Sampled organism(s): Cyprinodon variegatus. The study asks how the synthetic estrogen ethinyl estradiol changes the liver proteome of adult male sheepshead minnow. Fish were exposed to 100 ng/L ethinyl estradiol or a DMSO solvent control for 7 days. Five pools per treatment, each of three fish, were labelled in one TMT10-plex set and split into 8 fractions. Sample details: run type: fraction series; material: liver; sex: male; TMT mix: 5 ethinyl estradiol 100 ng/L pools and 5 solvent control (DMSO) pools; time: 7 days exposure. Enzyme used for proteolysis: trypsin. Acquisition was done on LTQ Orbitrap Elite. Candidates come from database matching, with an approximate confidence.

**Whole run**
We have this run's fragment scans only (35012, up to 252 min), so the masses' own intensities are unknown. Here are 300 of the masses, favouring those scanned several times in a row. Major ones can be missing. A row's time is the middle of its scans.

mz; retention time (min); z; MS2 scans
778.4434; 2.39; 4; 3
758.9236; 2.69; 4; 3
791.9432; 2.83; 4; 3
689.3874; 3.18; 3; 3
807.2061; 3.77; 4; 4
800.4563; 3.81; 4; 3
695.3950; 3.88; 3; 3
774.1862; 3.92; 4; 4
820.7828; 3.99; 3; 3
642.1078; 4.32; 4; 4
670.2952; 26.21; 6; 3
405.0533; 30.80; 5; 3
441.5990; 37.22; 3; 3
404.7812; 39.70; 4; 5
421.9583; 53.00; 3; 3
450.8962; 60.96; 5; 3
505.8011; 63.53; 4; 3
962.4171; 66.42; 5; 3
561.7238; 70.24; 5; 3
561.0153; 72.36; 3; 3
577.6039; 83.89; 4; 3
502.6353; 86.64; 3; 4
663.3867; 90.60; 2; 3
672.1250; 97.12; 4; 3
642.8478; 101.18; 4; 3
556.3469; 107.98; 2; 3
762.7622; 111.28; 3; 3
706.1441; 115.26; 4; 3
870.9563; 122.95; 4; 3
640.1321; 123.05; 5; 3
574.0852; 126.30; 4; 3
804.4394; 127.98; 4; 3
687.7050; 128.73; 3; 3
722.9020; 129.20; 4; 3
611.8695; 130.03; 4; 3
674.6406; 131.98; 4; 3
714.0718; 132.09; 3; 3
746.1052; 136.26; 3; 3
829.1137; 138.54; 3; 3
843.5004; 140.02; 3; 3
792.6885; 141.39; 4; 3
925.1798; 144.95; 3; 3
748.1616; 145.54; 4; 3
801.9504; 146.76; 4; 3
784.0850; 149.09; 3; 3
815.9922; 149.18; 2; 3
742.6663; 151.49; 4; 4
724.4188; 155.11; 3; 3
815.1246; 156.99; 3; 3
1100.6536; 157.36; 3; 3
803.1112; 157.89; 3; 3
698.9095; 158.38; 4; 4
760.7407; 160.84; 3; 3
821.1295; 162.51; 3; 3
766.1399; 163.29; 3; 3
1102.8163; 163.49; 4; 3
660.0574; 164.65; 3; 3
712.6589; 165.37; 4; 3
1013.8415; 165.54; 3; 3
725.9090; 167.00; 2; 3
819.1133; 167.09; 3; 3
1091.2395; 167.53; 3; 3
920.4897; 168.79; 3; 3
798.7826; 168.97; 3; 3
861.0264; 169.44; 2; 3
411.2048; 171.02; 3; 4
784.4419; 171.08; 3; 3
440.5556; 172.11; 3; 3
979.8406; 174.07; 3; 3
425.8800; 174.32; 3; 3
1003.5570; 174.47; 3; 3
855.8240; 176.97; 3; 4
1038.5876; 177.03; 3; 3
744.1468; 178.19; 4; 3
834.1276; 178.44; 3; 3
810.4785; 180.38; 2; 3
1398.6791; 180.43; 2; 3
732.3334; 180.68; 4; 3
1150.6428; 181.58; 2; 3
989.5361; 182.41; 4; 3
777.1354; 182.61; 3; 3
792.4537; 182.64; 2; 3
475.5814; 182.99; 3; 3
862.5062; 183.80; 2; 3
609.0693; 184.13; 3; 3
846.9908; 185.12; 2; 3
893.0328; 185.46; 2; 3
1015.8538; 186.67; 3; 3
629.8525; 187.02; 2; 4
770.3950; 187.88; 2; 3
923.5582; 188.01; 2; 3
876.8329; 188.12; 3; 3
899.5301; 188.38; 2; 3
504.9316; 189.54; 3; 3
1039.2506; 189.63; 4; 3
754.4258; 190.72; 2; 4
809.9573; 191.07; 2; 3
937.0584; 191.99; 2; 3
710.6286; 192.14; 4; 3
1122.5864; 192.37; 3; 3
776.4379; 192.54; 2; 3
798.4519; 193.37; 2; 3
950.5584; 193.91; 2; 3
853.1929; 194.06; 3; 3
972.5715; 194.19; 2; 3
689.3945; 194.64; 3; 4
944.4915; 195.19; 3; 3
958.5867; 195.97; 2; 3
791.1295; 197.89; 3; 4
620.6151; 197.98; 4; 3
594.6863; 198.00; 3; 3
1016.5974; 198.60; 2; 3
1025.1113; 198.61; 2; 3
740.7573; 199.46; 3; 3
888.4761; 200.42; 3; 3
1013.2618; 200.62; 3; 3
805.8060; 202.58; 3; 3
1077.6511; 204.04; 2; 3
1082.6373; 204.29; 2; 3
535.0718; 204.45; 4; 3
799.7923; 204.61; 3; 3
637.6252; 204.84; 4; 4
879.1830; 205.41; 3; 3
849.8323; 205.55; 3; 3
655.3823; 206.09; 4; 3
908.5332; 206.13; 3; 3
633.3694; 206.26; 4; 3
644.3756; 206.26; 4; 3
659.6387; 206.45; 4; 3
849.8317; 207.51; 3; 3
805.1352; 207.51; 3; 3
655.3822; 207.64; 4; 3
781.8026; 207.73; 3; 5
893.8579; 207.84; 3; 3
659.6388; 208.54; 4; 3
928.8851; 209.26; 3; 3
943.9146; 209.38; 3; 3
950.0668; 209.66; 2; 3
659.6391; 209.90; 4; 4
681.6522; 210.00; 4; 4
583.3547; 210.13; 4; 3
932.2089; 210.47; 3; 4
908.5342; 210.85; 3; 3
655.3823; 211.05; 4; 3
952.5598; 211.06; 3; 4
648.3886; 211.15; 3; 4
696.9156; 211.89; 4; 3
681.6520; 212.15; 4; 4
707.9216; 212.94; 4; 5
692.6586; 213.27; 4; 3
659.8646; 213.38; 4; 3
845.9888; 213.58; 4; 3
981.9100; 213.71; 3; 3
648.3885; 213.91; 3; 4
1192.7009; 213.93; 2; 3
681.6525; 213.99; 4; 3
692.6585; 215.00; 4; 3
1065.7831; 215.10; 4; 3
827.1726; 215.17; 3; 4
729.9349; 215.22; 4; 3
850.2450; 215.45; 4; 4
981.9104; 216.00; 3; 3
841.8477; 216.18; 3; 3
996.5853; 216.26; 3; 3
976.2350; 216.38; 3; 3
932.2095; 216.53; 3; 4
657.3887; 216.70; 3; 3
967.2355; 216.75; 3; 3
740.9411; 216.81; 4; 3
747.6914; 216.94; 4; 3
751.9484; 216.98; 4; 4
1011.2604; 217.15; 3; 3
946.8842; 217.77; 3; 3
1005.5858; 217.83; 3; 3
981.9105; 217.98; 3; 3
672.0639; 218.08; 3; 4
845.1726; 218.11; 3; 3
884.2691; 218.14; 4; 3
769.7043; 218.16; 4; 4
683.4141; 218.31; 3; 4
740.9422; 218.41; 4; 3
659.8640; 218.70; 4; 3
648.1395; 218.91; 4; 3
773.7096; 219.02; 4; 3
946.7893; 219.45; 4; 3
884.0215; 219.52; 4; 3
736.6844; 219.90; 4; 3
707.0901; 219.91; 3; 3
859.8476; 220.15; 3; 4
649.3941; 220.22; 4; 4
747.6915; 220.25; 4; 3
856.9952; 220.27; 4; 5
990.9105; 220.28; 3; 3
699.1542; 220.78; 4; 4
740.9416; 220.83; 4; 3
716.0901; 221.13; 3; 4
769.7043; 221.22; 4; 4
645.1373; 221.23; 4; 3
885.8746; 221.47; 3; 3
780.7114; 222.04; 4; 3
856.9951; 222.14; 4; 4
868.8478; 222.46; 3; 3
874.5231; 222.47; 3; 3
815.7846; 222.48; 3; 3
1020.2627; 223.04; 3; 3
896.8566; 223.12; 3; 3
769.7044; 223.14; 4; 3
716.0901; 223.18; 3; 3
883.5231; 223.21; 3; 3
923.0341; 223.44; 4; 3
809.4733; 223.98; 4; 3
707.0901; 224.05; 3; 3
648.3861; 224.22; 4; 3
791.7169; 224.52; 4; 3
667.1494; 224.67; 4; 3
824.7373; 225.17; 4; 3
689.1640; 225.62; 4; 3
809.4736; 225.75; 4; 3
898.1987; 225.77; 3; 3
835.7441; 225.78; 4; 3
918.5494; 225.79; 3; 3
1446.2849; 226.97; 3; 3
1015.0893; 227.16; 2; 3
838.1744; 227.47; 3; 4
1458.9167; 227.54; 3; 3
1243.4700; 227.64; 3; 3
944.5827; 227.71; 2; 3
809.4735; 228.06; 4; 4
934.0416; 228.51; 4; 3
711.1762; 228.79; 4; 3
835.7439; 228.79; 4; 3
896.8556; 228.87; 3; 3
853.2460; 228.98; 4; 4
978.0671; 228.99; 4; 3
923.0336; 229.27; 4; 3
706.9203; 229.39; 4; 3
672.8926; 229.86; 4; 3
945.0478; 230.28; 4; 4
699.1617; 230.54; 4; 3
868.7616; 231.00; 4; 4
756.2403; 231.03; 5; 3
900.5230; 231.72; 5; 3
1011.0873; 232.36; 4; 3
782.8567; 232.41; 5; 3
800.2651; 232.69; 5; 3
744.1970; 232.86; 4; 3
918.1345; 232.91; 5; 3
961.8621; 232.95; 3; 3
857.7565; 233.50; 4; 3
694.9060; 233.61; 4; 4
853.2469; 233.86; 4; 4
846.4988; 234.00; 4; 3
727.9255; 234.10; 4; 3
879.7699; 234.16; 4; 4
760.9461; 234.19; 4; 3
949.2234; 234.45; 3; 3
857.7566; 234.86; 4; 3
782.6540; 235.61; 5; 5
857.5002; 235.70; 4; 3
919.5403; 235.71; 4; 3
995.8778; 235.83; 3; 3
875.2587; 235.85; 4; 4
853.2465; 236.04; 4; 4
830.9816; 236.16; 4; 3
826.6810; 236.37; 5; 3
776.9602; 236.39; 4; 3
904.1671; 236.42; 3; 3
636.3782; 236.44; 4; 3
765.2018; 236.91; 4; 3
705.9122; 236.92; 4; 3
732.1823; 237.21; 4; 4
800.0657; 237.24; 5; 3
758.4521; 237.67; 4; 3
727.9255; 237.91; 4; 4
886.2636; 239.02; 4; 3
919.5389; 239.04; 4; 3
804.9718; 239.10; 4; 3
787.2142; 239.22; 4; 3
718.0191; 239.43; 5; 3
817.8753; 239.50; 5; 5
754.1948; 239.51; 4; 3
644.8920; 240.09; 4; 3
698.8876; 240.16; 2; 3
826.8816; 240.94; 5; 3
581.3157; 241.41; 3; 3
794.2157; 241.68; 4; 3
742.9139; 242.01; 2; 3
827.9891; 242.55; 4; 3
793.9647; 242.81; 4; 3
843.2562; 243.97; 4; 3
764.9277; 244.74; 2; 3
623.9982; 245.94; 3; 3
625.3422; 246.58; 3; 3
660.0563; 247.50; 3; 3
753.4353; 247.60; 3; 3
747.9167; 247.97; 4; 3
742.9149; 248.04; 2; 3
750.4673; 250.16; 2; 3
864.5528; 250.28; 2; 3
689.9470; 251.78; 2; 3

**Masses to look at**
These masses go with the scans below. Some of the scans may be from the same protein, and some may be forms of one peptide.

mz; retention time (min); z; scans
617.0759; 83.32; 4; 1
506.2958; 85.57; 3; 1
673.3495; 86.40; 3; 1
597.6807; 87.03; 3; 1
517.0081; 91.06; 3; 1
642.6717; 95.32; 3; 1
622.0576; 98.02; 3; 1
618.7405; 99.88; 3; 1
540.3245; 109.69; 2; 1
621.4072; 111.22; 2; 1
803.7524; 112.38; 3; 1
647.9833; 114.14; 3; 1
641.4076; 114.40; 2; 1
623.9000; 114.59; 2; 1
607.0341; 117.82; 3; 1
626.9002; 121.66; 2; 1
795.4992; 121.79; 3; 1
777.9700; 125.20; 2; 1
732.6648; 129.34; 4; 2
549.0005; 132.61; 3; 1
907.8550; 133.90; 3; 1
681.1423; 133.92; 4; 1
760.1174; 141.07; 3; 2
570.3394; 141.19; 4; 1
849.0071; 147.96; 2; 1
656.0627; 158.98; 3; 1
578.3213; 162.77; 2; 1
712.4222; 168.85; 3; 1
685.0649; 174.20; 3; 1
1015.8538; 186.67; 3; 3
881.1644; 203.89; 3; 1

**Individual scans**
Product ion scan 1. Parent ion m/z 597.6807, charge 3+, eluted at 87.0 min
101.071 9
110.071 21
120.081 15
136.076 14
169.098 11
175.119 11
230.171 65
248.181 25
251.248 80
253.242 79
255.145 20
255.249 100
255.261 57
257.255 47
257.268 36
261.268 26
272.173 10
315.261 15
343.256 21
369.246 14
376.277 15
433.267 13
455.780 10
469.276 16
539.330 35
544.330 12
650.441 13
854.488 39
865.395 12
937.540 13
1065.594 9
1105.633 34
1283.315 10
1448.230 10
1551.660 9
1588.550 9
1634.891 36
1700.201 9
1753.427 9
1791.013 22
First choice: (+229.16)-RPPQTQPAFPGLPR (probable, 90%)
From: DNA-damage inducible protein 2 (A0A3Q2GPP2)
Interpreted peaks:
imm(Q)	101.071
imm(F)	120.081
y(1)	175.119
whole tag	230.171
y(2)-NH3	255.145
y(2)	272.173
b(6)++	469.276
y(5)	539.330
y(8)	854.488
b(6)	937.540
y(10)-H2O	1065.594
b(8)	1105.633
prec	1791.013

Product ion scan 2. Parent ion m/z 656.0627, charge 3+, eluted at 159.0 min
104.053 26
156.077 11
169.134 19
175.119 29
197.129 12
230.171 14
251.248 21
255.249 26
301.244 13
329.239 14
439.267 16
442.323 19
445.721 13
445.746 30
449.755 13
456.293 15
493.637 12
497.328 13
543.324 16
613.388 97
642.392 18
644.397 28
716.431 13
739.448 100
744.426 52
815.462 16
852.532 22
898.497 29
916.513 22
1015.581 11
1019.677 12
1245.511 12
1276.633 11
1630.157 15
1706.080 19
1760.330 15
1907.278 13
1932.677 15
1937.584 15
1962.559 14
First choice: (+229.16)-VIGNMATVVIPVSPALR (confident, 99%)
From: Apolipoprotein Bb, tandem duplicate 2 (A0A3Q2C8H7)
Interpreted peaks:
imm(M)	104.053
internal PV-CO	169.134
y(1)	175.119
internal PV	197.129
whole tag	230.171
a(1)	301.244
b(1)	329.239
y(4)-NH3	439.267
b(2)	442.323
y(4)	456.293
y(5)	543.324
b(4)	613.388
y(6)	642.392
a(5)	716.431
y(7)	739.448
b(5)	744.426
b(6)	815.462
y(8)	852.532
b(7)-H2O	898.497
b(7)	916.513
b(8)	1015.581

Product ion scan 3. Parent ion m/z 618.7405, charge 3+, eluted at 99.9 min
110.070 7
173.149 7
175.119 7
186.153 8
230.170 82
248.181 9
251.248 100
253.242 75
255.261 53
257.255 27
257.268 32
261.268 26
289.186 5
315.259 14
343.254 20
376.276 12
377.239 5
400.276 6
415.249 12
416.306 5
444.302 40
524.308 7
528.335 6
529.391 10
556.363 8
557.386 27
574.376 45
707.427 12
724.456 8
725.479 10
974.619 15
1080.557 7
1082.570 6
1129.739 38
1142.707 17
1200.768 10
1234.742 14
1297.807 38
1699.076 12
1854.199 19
First choice: (+229.16)-LTIPAPTK(+229.16)PTK(+229.16) (confident, 99%)
From: Apolipoprotein Bb, tandem duplicate 2 (A0A3Q2C8H7)
Interpreted peaks:
whole tag	230.170
a(1)	315.259
b(1)	343.254
y(1)	376.276
a(2)	416.306
b(2)	444.302
a(3)	529.391
y(3)-H2O	556.363
b(3)	557.386
y(3)	574.376
internal PAPTK(+229.16)	724.456
b(5)	725.479
y(6)	1129.739
y(7)	1200.768
prec	1854.199

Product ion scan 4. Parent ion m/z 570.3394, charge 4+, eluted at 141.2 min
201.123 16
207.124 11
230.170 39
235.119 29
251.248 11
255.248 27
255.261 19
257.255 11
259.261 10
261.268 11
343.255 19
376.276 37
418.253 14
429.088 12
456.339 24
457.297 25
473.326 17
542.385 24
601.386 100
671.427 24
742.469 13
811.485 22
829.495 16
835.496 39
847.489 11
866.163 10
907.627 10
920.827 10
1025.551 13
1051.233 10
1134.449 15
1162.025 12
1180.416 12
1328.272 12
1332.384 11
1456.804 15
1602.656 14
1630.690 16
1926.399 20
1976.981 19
First choice: (+229.16)-IINTASMASLIVPHPQK(+229.16) (confident, 99%)
From: D-arabinitol 2-dehydrogenase [ribulose-forming] (A0A3Q2EF93)
Interpreted peaks:
internal SL	201.123
internal PH-CO	207.124
whole tag	230.170
internal PH	235.119
b(1)	343.255
y(1)	376.276
y(5)++	418.253
b(2)	456.339
a(3)	542.385
y(3)	601.386
b(4)	671.427
b(5)	742.469
b(6)-H2O	811.485
b(6)	829.495
y(5)	835.496

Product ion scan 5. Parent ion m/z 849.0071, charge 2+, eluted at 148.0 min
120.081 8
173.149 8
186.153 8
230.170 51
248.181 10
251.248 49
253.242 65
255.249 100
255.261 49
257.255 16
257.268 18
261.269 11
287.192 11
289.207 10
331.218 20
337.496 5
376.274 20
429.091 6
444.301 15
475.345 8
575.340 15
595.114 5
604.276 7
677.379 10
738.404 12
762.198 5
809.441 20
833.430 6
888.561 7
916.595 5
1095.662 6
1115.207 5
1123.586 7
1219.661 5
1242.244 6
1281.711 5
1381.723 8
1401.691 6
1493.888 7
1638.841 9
First choice: (+229.16)-TIMYALSNVVK(+229.16) (confident, 99%)
From: Apolipoprotein Bb, tandem duplicate 2 (A0A3Q2C8H7)
Interpreted peaks:
whole tag	230.170
b(1)	331.218
y(1)	376.274
b(2)	444.301
y(2)	475.345
b(3)	575.340
b(4)	738.404
b(5)	809.441
y(6)	888.561
b(8)	1123.586

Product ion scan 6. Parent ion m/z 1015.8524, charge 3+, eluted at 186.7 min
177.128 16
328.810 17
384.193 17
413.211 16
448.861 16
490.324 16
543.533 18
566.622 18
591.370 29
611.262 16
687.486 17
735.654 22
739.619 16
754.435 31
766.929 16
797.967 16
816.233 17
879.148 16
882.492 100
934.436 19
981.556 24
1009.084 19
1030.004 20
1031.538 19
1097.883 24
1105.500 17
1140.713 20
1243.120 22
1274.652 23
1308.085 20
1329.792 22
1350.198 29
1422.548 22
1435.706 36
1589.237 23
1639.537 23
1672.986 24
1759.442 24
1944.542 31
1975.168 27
First choice: (+229.16)-FLTYQVLAQC(+57.02)GTPEC(+57.02)SSTIMQILR (possible, 60%)
From: Apolipoprotein Bb, tandem duplicate 2 (A0A3Q2C8H7), if the peptide is right
Interpreted peaks:
b(2)	490.324
b(3)	591.370
b(4)	754.435
b(5)	882.492
b(6)	981.556

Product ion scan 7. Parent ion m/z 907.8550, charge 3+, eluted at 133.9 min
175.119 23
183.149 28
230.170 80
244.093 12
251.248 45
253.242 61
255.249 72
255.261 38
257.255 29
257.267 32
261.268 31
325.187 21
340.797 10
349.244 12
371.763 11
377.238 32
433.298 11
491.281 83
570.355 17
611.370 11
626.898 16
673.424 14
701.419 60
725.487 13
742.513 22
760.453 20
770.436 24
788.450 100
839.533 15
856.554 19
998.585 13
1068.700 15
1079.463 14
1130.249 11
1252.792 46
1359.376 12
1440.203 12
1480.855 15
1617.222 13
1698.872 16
First choice: (+229.16)-FNPLSPINENNPSVINPIK(+229.16)R (confident, 99%)
From: NADH-ubiquinone oxidoreductase chain 5 (ND5, A0A0N9LNW0)
Interpreted peaks:
y(1)	175.119
whole tag	230.170
internal NE	244.093
internal NPL	325.187
a(1)	349.244
y(4)++	371.763
b(1)	377.238
b(2)	491.281
y(9)++	626.898
a(4)	673.424
b(4)	701.419
y(4)-NH3	725.487
y(4)	742.513
a(5)	760.453
b(5)-H2O	770.436
b(5)	788.450
y(5)-NH3	839.533
y(5)	856.554
b(7)	998.585
y(7)	1068.700
y(9)	1252.792

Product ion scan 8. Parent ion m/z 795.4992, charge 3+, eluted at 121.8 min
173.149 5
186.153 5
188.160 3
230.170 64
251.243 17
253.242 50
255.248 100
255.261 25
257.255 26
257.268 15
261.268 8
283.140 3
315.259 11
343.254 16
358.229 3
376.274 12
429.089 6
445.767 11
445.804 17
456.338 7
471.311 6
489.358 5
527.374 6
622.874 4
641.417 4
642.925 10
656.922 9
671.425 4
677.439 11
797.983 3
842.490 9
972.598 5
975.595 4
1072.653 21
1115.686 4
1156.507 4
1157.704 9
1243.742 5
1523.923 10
First choice: (+229.16)-LIANSNLK(+229.16)PNALSTLK(+229.16) (confident, 99%)
From: Apolipoprotein Bb, tandem duplicate 2 (A0A3Q2C8H7)
Interpreted peaks:
whole tag	230.170
internal PNA	283.140
a(1)	315.259
b(1)	343.254
y(1)	376.274
b(2)	456.338
y(2)	489.358
b(3)	527.374
b(4)	641.417
b(8)++	656.922
y(4)	677.439
b(11)++	797.983
b(6)	842.490
y(7)	975.595
y(8)	1072.653
b(10)	1523.923

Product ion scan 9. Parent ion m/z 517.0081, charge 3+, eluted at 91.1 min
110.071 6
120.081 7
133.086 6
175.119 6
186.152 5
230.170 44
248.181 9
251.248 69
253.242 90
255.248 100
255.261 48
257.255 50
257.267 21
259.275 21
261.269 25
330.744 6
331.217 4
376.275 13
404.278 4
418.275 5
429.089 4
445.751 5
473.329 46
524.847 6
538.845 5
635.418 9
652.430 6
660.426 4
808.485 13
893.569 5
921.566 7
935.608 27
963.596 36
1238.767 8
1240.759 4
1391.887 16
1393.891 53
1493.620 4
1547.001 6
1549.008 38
First choice: (+229.16)-TK(+229.16)FQLPK(+229.16) (probable, 90%)
From: D-arabinitol 2-dehydrogenase [ribulose-forming] (A0A3Q2EF93)
Interpreted peaks:
imm(F)	120.081
whole tag	230.170
b(1)	331.217
y(1)	376.275
b(3)++	418.275
y(2)	473.329
b(5)++	538.845
a(4)	935.608
b(4)	963.596
prec	1549.008

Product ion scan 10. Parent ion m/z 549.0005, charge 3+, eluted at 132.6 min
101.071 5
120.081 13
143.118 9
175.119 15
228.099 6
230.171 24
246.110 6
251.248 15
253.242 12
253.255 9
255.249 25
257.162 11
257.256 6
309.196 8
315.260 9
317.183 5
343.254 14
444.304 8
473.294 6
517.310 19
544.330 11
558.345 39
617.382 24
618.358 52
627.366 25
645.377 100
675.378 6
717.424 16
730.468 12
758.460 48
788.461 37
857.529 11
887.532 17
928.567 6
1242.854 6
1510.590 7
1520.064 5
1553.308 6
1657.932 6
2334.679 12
First choice: (+229.16)-ITNSLVAVTGSVVR (confident, 99%)
From: Apolipoprotein Bb, tandem duplicate 2 (A0A3Q2C8H7)
Interpreted peaks:
y(1)	175.119
internal TGS-H2O	228.099
whole tag	230.171
internal TGS	246.110
y(2)-NH3	257.162
a(1)	315.260
b(1)	343.254
b(2)	444.304
y(5)	517.310
y(11)++	544.330
b(3)	558.345
a(4)	617.382
y(6)	618.358
b(4)-H2O	627.366
b(4)	645.377
y(7)	717.424
a(5)	730.468
b(5)	758.460
y(8)	788.461
b(6)	857.529
y(9)	887.532
b(7)	928.567

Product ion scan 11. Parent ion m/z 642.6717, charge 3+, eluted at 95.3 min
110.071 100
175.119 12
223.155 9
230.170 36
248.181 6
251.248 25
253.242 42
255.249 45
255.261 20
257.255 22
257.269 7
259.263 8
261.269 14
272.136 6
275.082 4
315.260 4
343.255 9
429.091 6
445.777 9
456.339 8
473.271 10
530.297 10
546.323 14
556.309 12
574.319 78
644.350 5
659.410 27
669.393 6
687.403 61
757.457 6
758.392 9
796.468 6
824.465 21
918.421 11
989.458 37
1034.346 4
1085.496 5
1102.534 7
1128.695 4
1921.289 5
First choice: (+229.16)-WGTIHIAC(+57.02)NNAGINR (confident, 99%)
From: D-arabinitol 2-dehydrogenase [ribulose-forming] (A0A3Q2EF93)
Interpreted peaks:
imm(H)	110.071
y(1)	175.119
whole tag	230.170
y(2)-NH3	272.136
internal C(+57.02)N	275.082
b(2)	473.271
a(3)	546.323
b(3)-H2O	556.309
b(3)	574.319
y(6)	644.350
a(4)	659.410
b(4)-H2O	669.393
b(4)	687.403
y(7)	758.392
a(5)	796.468
b(5)	824.465
y(8)	918.421
y(9)	989.458
y(10)	1102.534

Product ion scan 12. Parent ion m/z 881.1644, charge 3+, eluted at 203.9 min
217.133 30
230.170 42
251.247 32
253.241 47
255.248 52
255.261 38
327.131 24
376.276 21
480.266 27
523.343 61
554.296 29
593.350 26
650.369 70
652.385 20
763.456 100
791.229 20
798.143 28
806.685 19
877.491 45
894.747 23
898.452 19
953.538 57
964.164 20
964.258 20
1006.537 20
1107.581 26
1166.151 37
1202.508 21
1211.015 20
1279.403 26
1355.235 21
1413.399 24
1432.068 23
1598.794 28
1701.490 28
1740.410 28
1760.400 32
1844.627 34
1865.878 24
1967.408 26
First choice: (+229.16)-YSIGLNETQLGIVAPFWFK(+229.16) (confident, 99%)
From: Enoyl-CoA delta isomerase 1, mitochondrial (A0A3Q2DX51)
Interpreted peaks:
whole tag	230.170
y(1)	376.276
b(2)	480.266
y(2)	523.343
b(3)	593.350
b(4)	650.369
b(5)	763.456
b(6)	877.491
y(5)	953.538
b(7)	1006.537
b(8)	1107.581

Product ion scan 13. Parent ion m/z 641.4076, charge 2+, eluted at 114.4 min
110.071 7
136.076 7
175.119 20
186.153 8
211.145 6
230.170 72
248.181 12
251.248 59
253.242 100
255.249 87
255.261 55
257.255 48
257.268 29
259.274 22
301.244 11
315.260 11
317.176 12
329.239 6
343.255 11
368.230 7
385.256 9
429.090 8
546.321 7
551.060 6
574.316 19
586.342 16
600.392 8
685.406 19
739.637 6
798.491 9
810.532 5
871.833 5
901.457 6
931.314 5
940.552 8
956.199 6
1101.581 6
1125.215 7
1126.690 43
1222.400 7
First choice: (+229.16)-VEQVIVPLR (probable, 90%)
From: D-arabinitol 2-dehydrogenase [ribulose-forming] (A0A3Q2EF93)
Interpreted peaks:
y(1)	175.119
whole tag	230.170
a(1)	301.244
b(1)	329.239
y(3)-NH3	368.230
y(3)	385.256
b(3)	586.342
b(4)	685.406
b(5)	798.491

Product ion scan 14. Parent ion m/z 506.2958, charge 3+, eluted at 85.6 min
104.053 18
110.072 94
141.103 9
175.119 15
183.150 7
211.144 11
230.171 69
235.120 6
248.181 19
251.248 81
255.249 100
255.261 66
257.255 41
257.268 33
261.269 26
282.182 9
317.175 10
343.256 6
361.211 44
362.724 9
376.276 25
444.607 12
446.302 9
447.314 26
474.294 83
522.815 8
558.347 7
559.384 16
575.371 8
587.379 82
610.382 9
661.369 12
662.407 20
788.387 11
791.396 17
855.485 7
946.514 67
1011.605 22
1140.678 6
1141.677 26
First choice: (+229.16)-MLIHMSQAK(+229.16) (confident, 99%)
From: D-arabinitol 2-dehydrogenase [ribulose-forming] (A0A3Q2EF93)
Interpreted peaks:
imm(M)	104.053
imm(H)	110.072
whole tag	230.171
b(1)	361.211
b(4)++	362.724
y(1)	376.276
a(2)	446.302
y(2)	447.314
b(2)	474.294
y(3)-NH3	558.347
a(3)	559.384
y(3)	575.371
b(3)	587.379
y(4)	662.407
b(5)	855.485

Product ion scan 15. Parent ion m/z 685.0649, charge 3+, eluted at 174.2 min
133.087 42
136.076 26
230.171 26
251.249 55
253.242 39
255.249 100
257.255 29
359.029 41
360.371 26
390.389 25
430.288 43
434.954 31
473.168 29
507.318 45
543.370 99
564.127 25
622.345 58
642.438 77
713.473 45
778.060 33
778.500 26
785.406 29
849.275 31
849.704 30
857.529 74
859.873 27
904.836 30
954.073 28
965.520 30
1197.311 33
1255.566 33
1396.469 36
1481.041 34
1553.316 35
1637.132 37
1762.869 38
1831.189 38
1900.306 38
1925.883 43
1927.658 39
First choice: (+229.16)-SLLVASGLANLYDMK(+229.16) (confident, 99%)
From: Apolipoprotein Bb, tandem duplicate 2 (A0A3Q2C8H7)
Interpreted peaks:
imm(Y)	136.076
whole tag	230.171
b(2)	430.288
y(2)	507.318
b(3)	543.370
y(3)	622.345
b(4)	642.438
b(5)	713.473
y(4)	785.406
b(7)	857.529

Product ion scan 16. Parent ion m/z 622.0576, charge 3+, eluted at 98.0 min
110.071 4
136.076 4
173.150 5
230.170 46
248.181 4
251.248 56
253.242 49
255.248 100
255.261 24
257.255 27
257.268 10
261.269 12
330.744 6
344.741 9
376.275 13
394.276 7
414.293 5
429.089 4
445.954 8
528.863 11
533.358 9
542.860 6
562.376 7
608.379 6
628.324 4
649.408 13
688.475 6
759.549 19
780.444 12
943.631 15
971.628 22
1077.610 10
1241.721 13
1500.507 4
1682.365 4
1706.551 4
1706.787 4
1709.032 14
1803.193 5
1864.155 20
First choice: (+229.16)-TK(+229.16)VPSIMSSVK(+229.16) (confident, 99%)
From: Apolipoprotein Bb, tandem duplicate 2 (A0A3Q2C8H7)
Interpreted peaks:
whole tag	230.170
b(2)++	344.741
y(1)	376.275
b(3)++	394.276
b(6)++	542.860
y(3)	562.376
b(7)++	608.379
y(4)	649.408
b(2)	688.475
a(3)	759.549
y(5)	780.444
a(5)	943.631
b(5)	971.628
y(8)	1077.610
prec	1864.155

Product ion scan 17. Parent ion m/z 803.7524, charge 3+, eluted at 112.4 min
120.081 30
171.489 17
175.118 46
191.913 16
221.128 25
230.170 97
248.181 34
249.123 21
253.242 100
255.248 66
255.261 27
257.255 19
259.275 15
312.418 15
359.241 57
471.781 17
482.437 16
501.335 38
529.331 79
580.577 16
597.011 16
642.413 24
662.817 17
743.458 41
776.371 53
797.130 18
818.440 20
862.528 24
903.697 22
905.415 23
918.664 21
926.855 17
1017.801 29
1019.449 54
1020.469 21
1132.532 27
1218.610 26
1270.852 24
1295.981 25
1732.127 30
First choice: GNK(+229.16)LTFTGTQINEAAC(+57.02)DLAR (probable, 90%)
From: Betaine-homocysteine methyltransferase (A0A3Q2E1F2)
Interpreted peaks:
imm(F)	120.081
y(1)	175.118
whole tag	230.170
y(3)	359.241
a(3)	501.335
b(3)	529.331
b(4)	642.413
b(5)	743.458
y(7)	776.371
y(8)	905.415
y(9)	1019.449
y(10)	1132.532

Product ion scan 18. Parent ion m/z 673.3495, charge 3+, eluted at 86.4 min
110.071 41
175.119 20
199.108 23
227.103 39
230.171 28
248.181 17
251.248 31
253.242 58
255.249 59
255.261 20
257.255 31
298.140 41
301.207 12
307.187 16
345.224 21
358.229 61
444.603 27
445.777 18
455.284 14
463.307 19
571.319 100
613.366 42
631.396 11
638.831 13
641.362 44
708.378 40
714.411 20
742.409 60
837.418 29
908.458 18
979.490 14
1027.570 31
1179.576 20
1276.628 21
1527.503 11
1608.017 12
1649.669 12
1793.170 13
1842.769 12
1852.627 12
First choice: (+229.16)-AGPWTPEAAAEHPEAVR (confident, 99%)
From: Betaine-homocysteine methyltransferase (A0A3Q2E1F2)
Interpreted peaks:
imm(H)	110.071
y(1)	175.119
internal TP	199.108
internal PE	227.103
whole tag	230.171
internal PEA	298.140
b(1)	301.207
y(3)	345.224
b(2)	358.229
b(3)	455.284
y(5)	571.319
a(4)	613.366
b(4)	641.362
y(6)	708.378
a(5)	714.411
b(5)	742.409
y(7)	837.418
y(8)	908.458
y(9)	979.490
y(11)	1179.576
y(12)	1276.628

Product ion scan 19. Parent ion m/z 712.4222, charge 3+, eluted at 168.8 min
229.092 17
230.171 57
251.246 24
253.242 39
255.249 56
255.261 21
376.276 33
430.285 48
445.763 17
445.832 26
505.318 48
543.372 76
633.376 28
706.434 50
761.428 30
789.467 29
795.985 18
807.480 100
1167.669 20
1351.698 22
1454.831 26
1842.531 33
First choice: (+229.16)-TVLYTINNLLQQEK(+229.16) (confident, 99%)
From: Peroxisomal membrane protein 4 (A0A3Q2EC69)
Interpreted peaks:
internal NN	229.092
whole tag	230.171
y(1)	376.276
b(2)	430.285
y(2)	505.318
b(3)	543.372
y(3)	633.376
b(4)	706.434
y(4)	761.428
b(5)-H2O	789.467
b(5)	807.480

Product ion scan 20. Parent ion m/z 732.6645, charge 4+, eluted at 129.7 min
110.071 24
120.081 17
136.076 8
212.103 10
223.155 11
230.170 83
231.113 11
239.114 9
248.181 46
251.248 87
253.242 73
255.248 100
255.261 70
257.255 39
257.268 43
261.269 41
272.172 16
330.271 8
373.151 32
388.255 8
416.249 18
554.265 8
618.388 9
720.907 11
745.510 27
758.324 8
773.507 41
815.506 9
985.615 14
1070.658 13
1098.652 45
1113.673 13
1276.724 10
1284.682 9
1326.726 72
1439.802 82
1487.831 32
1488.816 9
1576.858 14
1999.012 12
First choice: (+229.16)-WK(+229.16)PPMIDNPNYQGIWK(+229.16)PR (confident, 99%)
From: Calnexin (A0A3Q2CM77)
Interpreted peaks:
imm(Y)	136.076
whole tag	230.170
y(2)	272.172
a(1)	388.255
b(1)	416.249
internal PPMID	554.265
b(8)++	720.907
a(2)	745.510
b(2)	773.507
y(4)	815.506
y(6)	985.615
a(5)	1070.658
b(5)	1098.652
y(7)	1113.673
y(10)	1487.831

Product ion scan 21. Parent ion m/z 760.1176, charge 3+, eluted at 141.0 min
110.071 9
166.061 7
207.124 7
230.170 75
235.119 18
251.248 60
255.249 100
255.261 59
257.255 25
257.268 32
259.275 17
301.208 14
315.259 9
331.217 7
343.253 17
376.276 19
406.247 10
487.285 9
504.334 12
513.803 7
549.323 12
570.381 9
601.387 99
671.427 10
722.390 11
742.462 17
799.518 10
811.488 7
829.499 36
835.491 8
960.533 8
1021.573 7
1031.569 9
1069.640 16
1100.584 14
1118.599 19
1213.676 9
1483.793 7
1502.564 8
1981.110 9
Same neutral mass as scan 4, in a different charge state and at about the same time. The peaks in common include that scan's b(1), b(4), b(5), b(6), y(1), y(3) and y(5).
First choice: (+229.16)-IINTASMASLIVPHPQK(+229.16) (confident, 99%)
From: D-arabinitol 2-dehydrogenase [ribulose-forming] (A0A3Q2EF93)
Interpreted peaks:
imm(H)	110.071
whole tag	230.170
a(1)	315.259
b(1)	343.253
y(1)	376.276
y(2)	504.334
b(3)	570.381
y(3)	601.387
b(4)	671.427
b(5)	742.462
b(6)-H2O	811.488
b(6)	829.499
y(5)	835.491
b(7)	960.533
b(8)	1031.569
b(9)-H2O	1100.584
b(9)	1118.599
b(10)-H2O	1213.676

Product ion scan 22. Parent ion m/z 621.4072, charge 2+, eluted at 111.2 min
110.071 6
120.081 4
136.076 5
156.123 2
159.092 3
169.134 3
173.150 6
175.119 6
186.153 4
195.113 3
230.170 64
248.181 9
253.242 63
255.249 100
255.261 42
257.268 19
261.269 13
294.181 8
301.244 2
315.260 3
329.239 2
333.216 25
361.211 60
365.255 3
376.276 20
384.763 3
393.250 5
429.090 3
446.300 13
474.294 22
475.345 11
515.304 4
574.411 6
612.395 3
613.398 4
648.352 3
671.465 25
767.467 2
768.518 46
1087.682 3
First choice: (+229.16)-MIPPVVK(+229.16) (confident, 99%)
From: Apolipoprotein Bb, tandem duplicate 2 (A0A3Q2C8H7)
Interpreted peaks:
whole tag	230.170
internal PPV	294.181
a(1)	333.216
b(1)	361.211
y(1)	376.276
y(5)++	384.763
internal PPVV	393.250
a(2)	446.300
b(2)	474.294
y(2)	475.345
y(3)	574.411
prec-H2O++	612.395
y(4)	671.465
b(5)	767.467
y(5)	768.518

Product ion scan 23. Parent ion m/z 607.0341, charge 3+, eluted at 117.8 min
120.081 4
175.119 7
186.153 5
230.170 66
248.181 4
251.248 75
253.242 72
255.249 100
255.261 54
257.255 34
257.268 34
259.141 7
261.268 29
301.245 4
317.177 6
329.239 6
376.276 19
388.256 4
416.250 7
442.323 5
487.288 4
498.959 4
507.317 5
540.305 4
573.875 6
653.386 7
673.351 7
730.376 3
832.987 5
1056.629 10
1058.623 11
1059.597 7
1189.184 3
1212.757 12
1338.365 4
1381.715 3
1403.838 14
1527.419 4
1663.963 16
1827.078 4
First choice: (+229.16)-WAADGWGLK(+229.16)K(+229.16) (likely, 80%)
From: Calnexin (A0A3Q2CM77), if the peptide is right
Interpreted peaks:
whole tag	230.170
y(1)	376.276
a(1)	388.256
b(1)	416.250
b(2)	487.288
y(6)++	573.875
b(4)	673.351
b(5)	730.376
y(9)	1403.838

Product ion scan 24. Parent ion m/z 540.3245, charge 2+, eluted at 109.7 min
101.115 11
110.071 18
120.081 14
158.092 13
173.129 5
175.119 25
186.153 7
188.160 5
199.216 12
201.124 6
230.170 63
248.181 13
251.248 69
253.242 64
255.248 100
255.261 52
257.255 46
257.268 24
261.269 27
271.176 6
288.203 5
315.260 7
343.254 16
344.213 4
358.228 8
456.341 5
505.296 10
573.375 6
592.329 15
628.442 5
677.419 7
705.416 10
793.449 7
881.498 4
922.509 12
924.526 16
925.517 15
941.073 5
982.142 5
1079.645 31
First choice: (+229.16)-GAFSLSLR (possible, 45%); alternatively (+229.16)-GAFSLSIR (possible, 45%)
From: Tyrosine-protein kinase (A0A3Q2GJE4)
Interpreted peaks (top candidate):
imm(F)	120.081
y(1)-NH3	158.092
y(1)	175.119
whole tag	230.170
y(2)-NH3	271.176
y(2)	288.203
b(2)	358.228
b(3)	505.296
b(4)	592.329
a(5)	677.419
b(5)	705.416
y(7)	793.449
prec	1079.645

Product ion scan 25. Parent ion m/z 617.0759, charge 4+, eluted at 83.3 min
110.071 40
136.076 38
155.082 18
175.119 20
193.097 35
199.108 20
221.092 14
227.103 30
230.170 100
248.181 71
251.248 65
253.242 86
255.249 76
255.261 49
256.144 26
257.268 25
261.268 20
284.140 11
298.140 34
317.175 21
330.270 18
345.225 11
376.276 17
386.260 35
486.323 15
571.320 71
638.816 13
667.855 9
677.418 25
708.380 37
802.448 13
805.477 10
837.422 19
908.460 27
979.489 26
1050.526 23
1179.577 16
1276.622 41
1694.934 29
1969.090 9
Compared with scan 18, the neutral mass is about 447.25 Da heavier. Shared peaks include that scan's y(3), y(5), y(6), y(7), y(8), y(9), y(11) and y(12). Shifted by that mass: scan 18's b(2) to 805.477 (b(6) here).
First choice: GYVK(+229.16)AGPWTPEAAAEHPEAVR (confident, 99%)
From: Betaine-homocysteine methyltransferase (A0A3Q2E1F2)
Interpreted peaks:
imm(H)	110.071
imm(Y)	136.076
y(1)	175.119
a(2)	193.097
b(2)	221.092
whole tag	230.170
internal PEA	298.140
y(3)	345.225
internal K(+229.16)AG	486.323
y(5)	571.320
y(12)++	638.816
b(4)	677.418
y(6)	708.380
b(6)	805.477
y(7)	837.422
y(8)	908.460
y(9)	979.489
y(10)	1050.526
y(11)	1179.577
y(12)	1276.622

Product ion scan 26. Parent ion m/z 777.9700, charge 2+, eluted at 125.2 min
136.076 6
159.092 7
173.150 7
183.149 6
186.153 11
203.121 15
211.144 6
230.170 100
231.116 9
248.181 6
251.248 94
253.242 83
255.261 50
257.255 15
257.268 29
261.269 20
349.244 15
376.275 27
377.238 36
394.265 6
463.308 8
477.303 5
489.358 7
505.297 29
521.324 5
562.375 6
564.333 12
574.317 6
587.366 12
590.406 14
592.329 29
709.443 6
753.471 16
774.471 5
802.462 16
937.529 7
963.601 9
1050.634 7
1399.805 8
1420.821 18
First choice: (+229.16)-FQSPIYTIK(+229.16) (confident, 99%)
From: Apolipoprotein Bb, tandem duplicate 2 (A0A3Q2C8H7)
Interpreted peaks:
imm(Y)	136.076
whole tag	230.170
a(1)	349.244
y(1)	376.275
b(1)	377.238
a(2)	477.303
y(2)	489.358
b(2)	505.297
a(3)	564.333
b(3)-H2O	574.317
y(3)	590.406
b(3)	592.329
y(4)	753.471
a(5)	774.471
b(5)	802.462
y(6)	963.601
y(7)	1050.634

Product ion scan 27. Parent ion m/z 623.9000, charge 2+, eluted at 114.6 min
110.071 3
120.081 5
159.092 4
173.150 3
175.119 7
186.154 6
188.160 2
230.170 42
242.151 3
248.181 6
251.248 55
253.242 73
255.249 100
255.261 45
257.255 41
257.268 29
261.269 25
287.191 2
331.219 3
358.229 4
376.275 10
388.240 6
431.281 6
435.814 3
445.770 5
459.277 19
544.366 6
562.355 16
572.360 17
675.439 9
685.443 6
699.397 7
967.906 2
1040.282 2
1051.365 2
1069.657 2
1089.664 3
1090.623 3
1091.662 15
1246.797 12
First choice: (+229.16)-TGAILWK(+229.16) (confident, 99%)
From: ER membrane protein complex subunit 1 (A0A3Q2C949)
Interpreted peaks:
imm(W)	159.092
whole tag	230.170
b(1)	331.219
y(1)	376.275
b(2)	388.240
a(3)	431.281
b(3)	459.277
a(4)	544.366
y(2)	562.355
b(4)	572.360
y(3)	675.439
b(5)	685.443
prec	1246.797

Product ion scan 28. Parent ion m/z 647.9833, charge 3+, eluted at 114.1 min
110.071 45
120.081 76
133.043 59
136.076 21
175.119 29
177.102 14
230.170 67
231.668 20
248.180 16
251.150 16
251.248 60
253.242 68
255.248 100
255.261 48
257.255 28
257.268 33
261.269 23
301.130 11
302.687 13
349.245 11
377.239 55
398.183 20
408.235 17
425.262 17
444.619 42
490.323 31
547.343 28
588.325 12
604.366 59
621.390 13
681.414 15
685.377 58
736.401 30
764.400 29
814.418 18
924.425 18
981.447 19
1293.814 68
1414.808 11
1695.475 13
First choice: (+229.16)-FIGGC(+57.02)C(+57.02)GFEPYHIR (confident, 99%)
From: Betaine-homocysteine methyltransferase (A0A3Q2E1F2)
Interpreted peaks:
imm(H)	110.071
imm(F)	120.081
imm(C(cam))	133.043
imm(Y)	136.076
y(1)	175.119
whole tag	230.170
internal HI	251.150
internal YH	301.130
a(1)	349.245
b(1)	377.239
internal PYH	398.183
y(3)-NH3	408.235
y(3)	425.262
b(2)	490.323
b(3)	547.343
y(4)	588.325
b(4)	604.366
y(5)	685.377
a(5)	736.401
b(5)	764.400
y(6)	814.418
b(6)	924.425
b(7)	981.447

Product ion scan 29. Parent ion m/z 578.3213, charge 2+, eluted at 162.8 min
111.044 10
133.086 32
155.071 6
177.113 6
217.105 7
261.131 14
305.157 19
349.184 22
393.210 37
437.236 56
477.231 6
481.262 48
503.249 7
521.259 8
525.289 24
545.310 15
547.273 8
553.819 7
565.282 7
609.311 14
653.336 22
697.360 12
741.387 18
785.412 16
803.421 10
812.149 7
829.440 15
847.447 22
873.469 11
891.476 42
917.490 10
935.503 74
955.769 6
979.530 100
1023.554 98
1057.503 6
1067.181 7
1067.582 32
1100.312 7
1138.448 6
First choice: none found

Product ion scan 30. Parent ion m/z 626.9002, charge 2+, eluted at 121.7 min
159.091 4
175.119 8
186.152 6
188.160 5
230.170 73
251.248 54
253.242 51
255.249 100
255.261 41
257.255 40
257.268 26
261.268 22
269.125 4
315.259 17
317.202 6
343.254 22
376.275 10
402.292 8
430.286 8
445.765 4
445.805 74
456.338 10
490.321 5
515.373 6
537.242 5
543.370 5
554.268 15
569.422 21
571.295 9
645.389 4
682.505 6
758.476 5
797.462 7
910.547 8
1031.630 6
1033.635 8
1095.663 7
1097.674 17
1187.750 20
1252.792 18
First choice: (+229.16)-LLLLPGNQR (probable, 85%)
From: Tyrosine-protein kinase (A0A3Q2GJE4)
Interpreted peaks:
y(1)	175.119
whole tag	230.170
a(1)	315.259
b(1)	343.254
b(2)	456.338
y(5)-NH3	554.268
b(3)	569.422
y(5)	571.295
b(4)	682.505
y(7)	797.462
y(8)	910.547
prec	1252.792

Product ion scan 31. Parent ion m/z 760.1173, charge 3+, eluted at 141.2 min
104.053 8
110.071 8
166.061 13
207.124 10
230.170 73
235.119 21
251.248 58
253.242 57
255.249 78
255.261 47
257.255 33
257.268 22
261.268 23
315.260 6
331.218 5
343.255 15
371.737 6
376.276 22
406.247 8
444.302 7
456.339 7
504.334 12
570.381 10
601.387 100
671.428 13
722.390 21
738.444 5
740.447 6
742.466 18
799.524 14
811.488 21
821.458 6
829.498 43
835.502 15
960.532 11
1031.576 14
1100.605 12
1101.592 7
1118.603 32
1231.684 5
Same precursor as scan 21 and at about the same time. Shared peaks include scan 21's b(6), b(7), b(8), b(9), y(1), y(2), y(3) and y(5).
First choice: (+229.16)-IINTASMASLIVPHPQK(+229.16) (confident, 99%)
From: D-arabinitol 2-dehydrogenase [ribulose-forming] (A0A3Q2EF93)
Interpreted peaks:
imm(M)	104.053
imm(H)	110.071
internal PH-CO	207.124
whole tag	230.170
internal PH	235.119
a(1)	315.260
b(1)	343.255
y(1)	376.276
b(2)	456.339
y(2)	504.334
b(3)	570.381
y(3)	601.387
b(4)	671.428
y(4)	738.444
b(5)	742.466
b(6)-H2O	811.488
b(6)	829.498
y(5)	835.502
b(7)	960.532
b(8)	1031.576
b(9)-H2O	1100.605
b(9)	1118.603
b(10)	1231.684

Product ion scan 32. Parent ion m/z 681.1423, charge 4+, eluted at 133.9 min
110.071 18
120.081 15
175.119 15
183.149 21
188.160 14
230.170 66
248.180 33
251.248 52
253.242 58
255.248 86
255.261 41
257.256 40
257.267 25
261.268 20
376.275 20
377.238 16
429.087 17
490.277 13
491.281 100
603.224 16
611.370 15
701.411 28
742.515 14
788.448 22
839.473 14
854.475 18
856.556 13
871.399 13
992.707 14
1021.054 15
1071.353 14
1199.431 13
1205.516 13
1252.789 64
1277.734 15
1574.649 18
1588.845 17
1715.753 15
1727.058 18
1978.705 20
The same neutral mass as scan 7, at another charge and at about the same time. The peaks in common include scan 7's b(1), b(2), b(4), b(5), y(1), y(4), y(5) and y(9).
First choice: (+229.16)-FNPLSPINENNPSVINPIK(+229.16)R (probable, 90%)
From: NADH-ubiquinone oxidoreductase chain 5 (ND5, A0A0N9LNW0)
Interpreted peaks:
imm(F)	120.081
y(1)	175.119
whole tag	230.170
y(4)+++	248.180
b(1)	377.238
b(2)	491.281
b(4)	701.411
y(4)	742.515
b(5)	788.448
y(5)	856.556
y(9)	1252.789

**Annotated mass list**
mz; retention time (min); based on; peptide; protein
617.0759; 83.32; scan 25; GYVK(+229.16)AGPWTPEAAAEHPEAVR; Betaine-homocysteine methyltransferase (A0A3Q2E1F2)
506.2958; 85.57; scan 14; (+229.16)-MLIHMSQAK(+229.16); D-arabinitol 2-dehydrogenase [ribulose-forming] (A0A3Q2EF93)
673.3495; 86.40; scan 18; (+229.16)-AGPWTPEAAAEHPEAVR; Betaine-homocysteine methyltransferase (A0A3Q2E1F2)
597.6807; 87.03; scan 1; (+229.16)-RPPQTQPAFPGLPR; DNA-damage inducible protein 2 (A0A3Q2GPP2)
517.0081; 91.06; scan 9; (+229.16)-TK(+229.16)FQLPK(+229.16); D-arabinitol 2-dehydrogenase [ribulose-forming] (A0A3Q2EF93)
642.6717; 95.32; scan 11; (+229.16)-WGTIHIAC(+57.02)NNAGINR; D-arabinitol 2-dehydrogenase [ribulose-forming] (A0A3Q2EF93)
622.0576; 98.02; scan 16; (+229.16)-TK(+229.16)VPSIMSSVK(+229.16); Apolipoprotein Bb, tandem duplicate 2 (A0A3Q2C8H7)
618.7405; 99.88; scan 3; (+229.16)-LTIPAPTK(+229.16)PTK(+229.16); Apolipoprotein Bb, tandem duplicate 2 (A0A3Q2C8H7)
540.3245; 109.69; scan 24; (+229.16)-GAFSLSLR (I or L uncertain); Tyrosine-protein kinase (A0A3Q2GJE4)
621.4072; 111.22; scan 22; (+229.16)-MIPPVVK(+229.16); Apolipoprotein Bb, tandem duplicate 2 (A0A3Q2C8H7)
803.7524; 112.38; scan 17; GNK(+229.16)LTFTGTQINEAAC(+57.02)DLAR; Betaine-homocysteine methyltransferase (A0A3Q2E1F2)
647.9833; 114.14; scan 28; (+229.16)-FIGGC(+57.02)C(+57.02)GFEPYHIR; Betaine-homocysteine methyltransferase (A0A3Q2E1F2)
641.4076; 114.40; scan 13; (+229.16)-VEQVIVPLR; D-arabinitol 2-dehydrogenase [ribulose-forming] (A0A3Q2EF93)
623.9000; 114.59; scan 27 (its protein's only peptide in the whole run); (+229.16)-TGAILWK(+229.16); ER membrane protein complex subunit 1 (A0A3Q2C949) (rests on one peptide)
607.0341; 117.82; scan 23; (+229.16)-WAADGWGLK(+229.16)K(+229.16) (uncertain); Calnexin (A0A3Q2CM77), if the peptide is right
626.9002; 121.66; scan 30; (+229.16)-LLLLPGNQR; Tyrosine-protein kinase (A0A3Q2GJE4)
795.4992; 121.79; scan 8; (+229.16)-LIANSNLK(+229.16)PNALSTLK(+229.16); Apolipoprotein Bb, tandem duplicate 2 (A0A3Q2C8H7)
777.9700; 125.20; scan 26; (+229.16)-FQSPIYTIK(+229.16); Apolipoprotein Bb, tandem duplicate 2 (A0A3Q2C8H7)
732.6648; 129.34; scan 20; (+229.16)-WK(+229.16)PPMIDNPNYQGIWK(+229.16)PR; Calnexin (A0A3Q2CM77)
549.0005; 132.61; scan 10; (+229.16)-ITNSLVAVTGSVVR; Apolipoprotein Bb, tandem duplicate 2 (A0A3Q2C8H7)
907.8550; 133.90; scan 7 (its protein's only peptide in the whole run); (+229.16)-FNPLSPINENNPSVINPIK(+229.16)R; ND5 (rests on one peptide)
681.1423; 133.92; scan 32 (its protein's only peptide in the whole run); (+229.16)-FNPLSPINENNPSVINPIK(+229.16)R; ND5 (rests on one peptide)
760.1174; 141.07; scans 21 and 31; (+229.16)-IINTASMASLIVPHPQK(+229.16); D-arabinitol 2-dehydrogenase [ribulose-forming] (A0A3Q2EF93)
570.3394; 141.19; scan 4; (+229.16)-IINTASMASLIVPHPQK(+229.16); D-arabinitol 2-dehydrogenase [ribulose-forming] (A0A3Q2EF93)
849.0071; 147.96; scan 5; (+229.16)-TIMYALSNVVK(+229.16); Apolipoprotein Bb, tandem duplicate 2 (A0A3Q2C8H7)
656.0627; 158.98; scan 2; (+229.16)-VIGNMATVVIPVSPALR; Apolipoprotein Bb, tandem duplicate 2 (A0A3Q2C8H7)
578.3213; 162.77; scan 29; no label; -
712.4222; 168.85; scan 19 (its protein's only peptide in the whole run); (+229.16)-TVLYTINNLLQQEK(+229.16); Peroxisomal membrane protein 4 (A0A3Q2EC69) (rests on one peptide)
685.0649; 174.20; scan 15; (+229.16)-SLLVASGLANLYDMK(+229.16); Apolipoprotein Bb, tandem duplicate 2 (A0A3Q2C8H7)
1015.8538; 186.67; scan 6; (+229.16)-FLTYQVLAQC(+57.02)GTPEC(+57.02)SSTIMQILR (uncertain); Apolipoprotein Bb, tandem duplicate 2 (A0A3Q2C8H7), if the peptide is right
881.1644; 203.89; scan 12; (+229.16)-YSIGLNETQLGIVAPFWFK(+229.16); Enoyl-CoA delta isomerase 1, mitochondrial (A0A3Q2DX51)

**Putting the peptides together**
- Scans 2, 3, 5, 8, 10, 15, 16, 22 and 26: 9 peptides of Apolipoprotein Bb, tandem duplicate 2 (A0A3Q2C8H7). These scans cover residues 417-427, 467-483, 891-901, 905-925, 2568-2576, 2802-2816, 3089-3104 and 3465-3475 of its 3721 residues. Scan 6 may belong here too.
- Scans 4, 9, 11, 13, 14, 21 and 31: 5 peptides of D-arabinitol 2-dehydrogenase [ribulose-forming] (A0A3Q2EF93). These scans cover residues 81-87, 101-109, 250-258, 377-391 and 433-449 of its 547 residues.
- Scans 17, 18, 25 and 28: 4 peptides of Betaine-homocysteine methyltransferase (A0A3Q2E1F2). These scans cover residues 32-52, 82-101 and 288-301 of its 397 residues.
- Scans 24 and 30: 2 peptides of Tyrosine-protein kinase (A0A3Q2GJE4). These scans cover residues 175-183 and 196-203 of its 547 residues.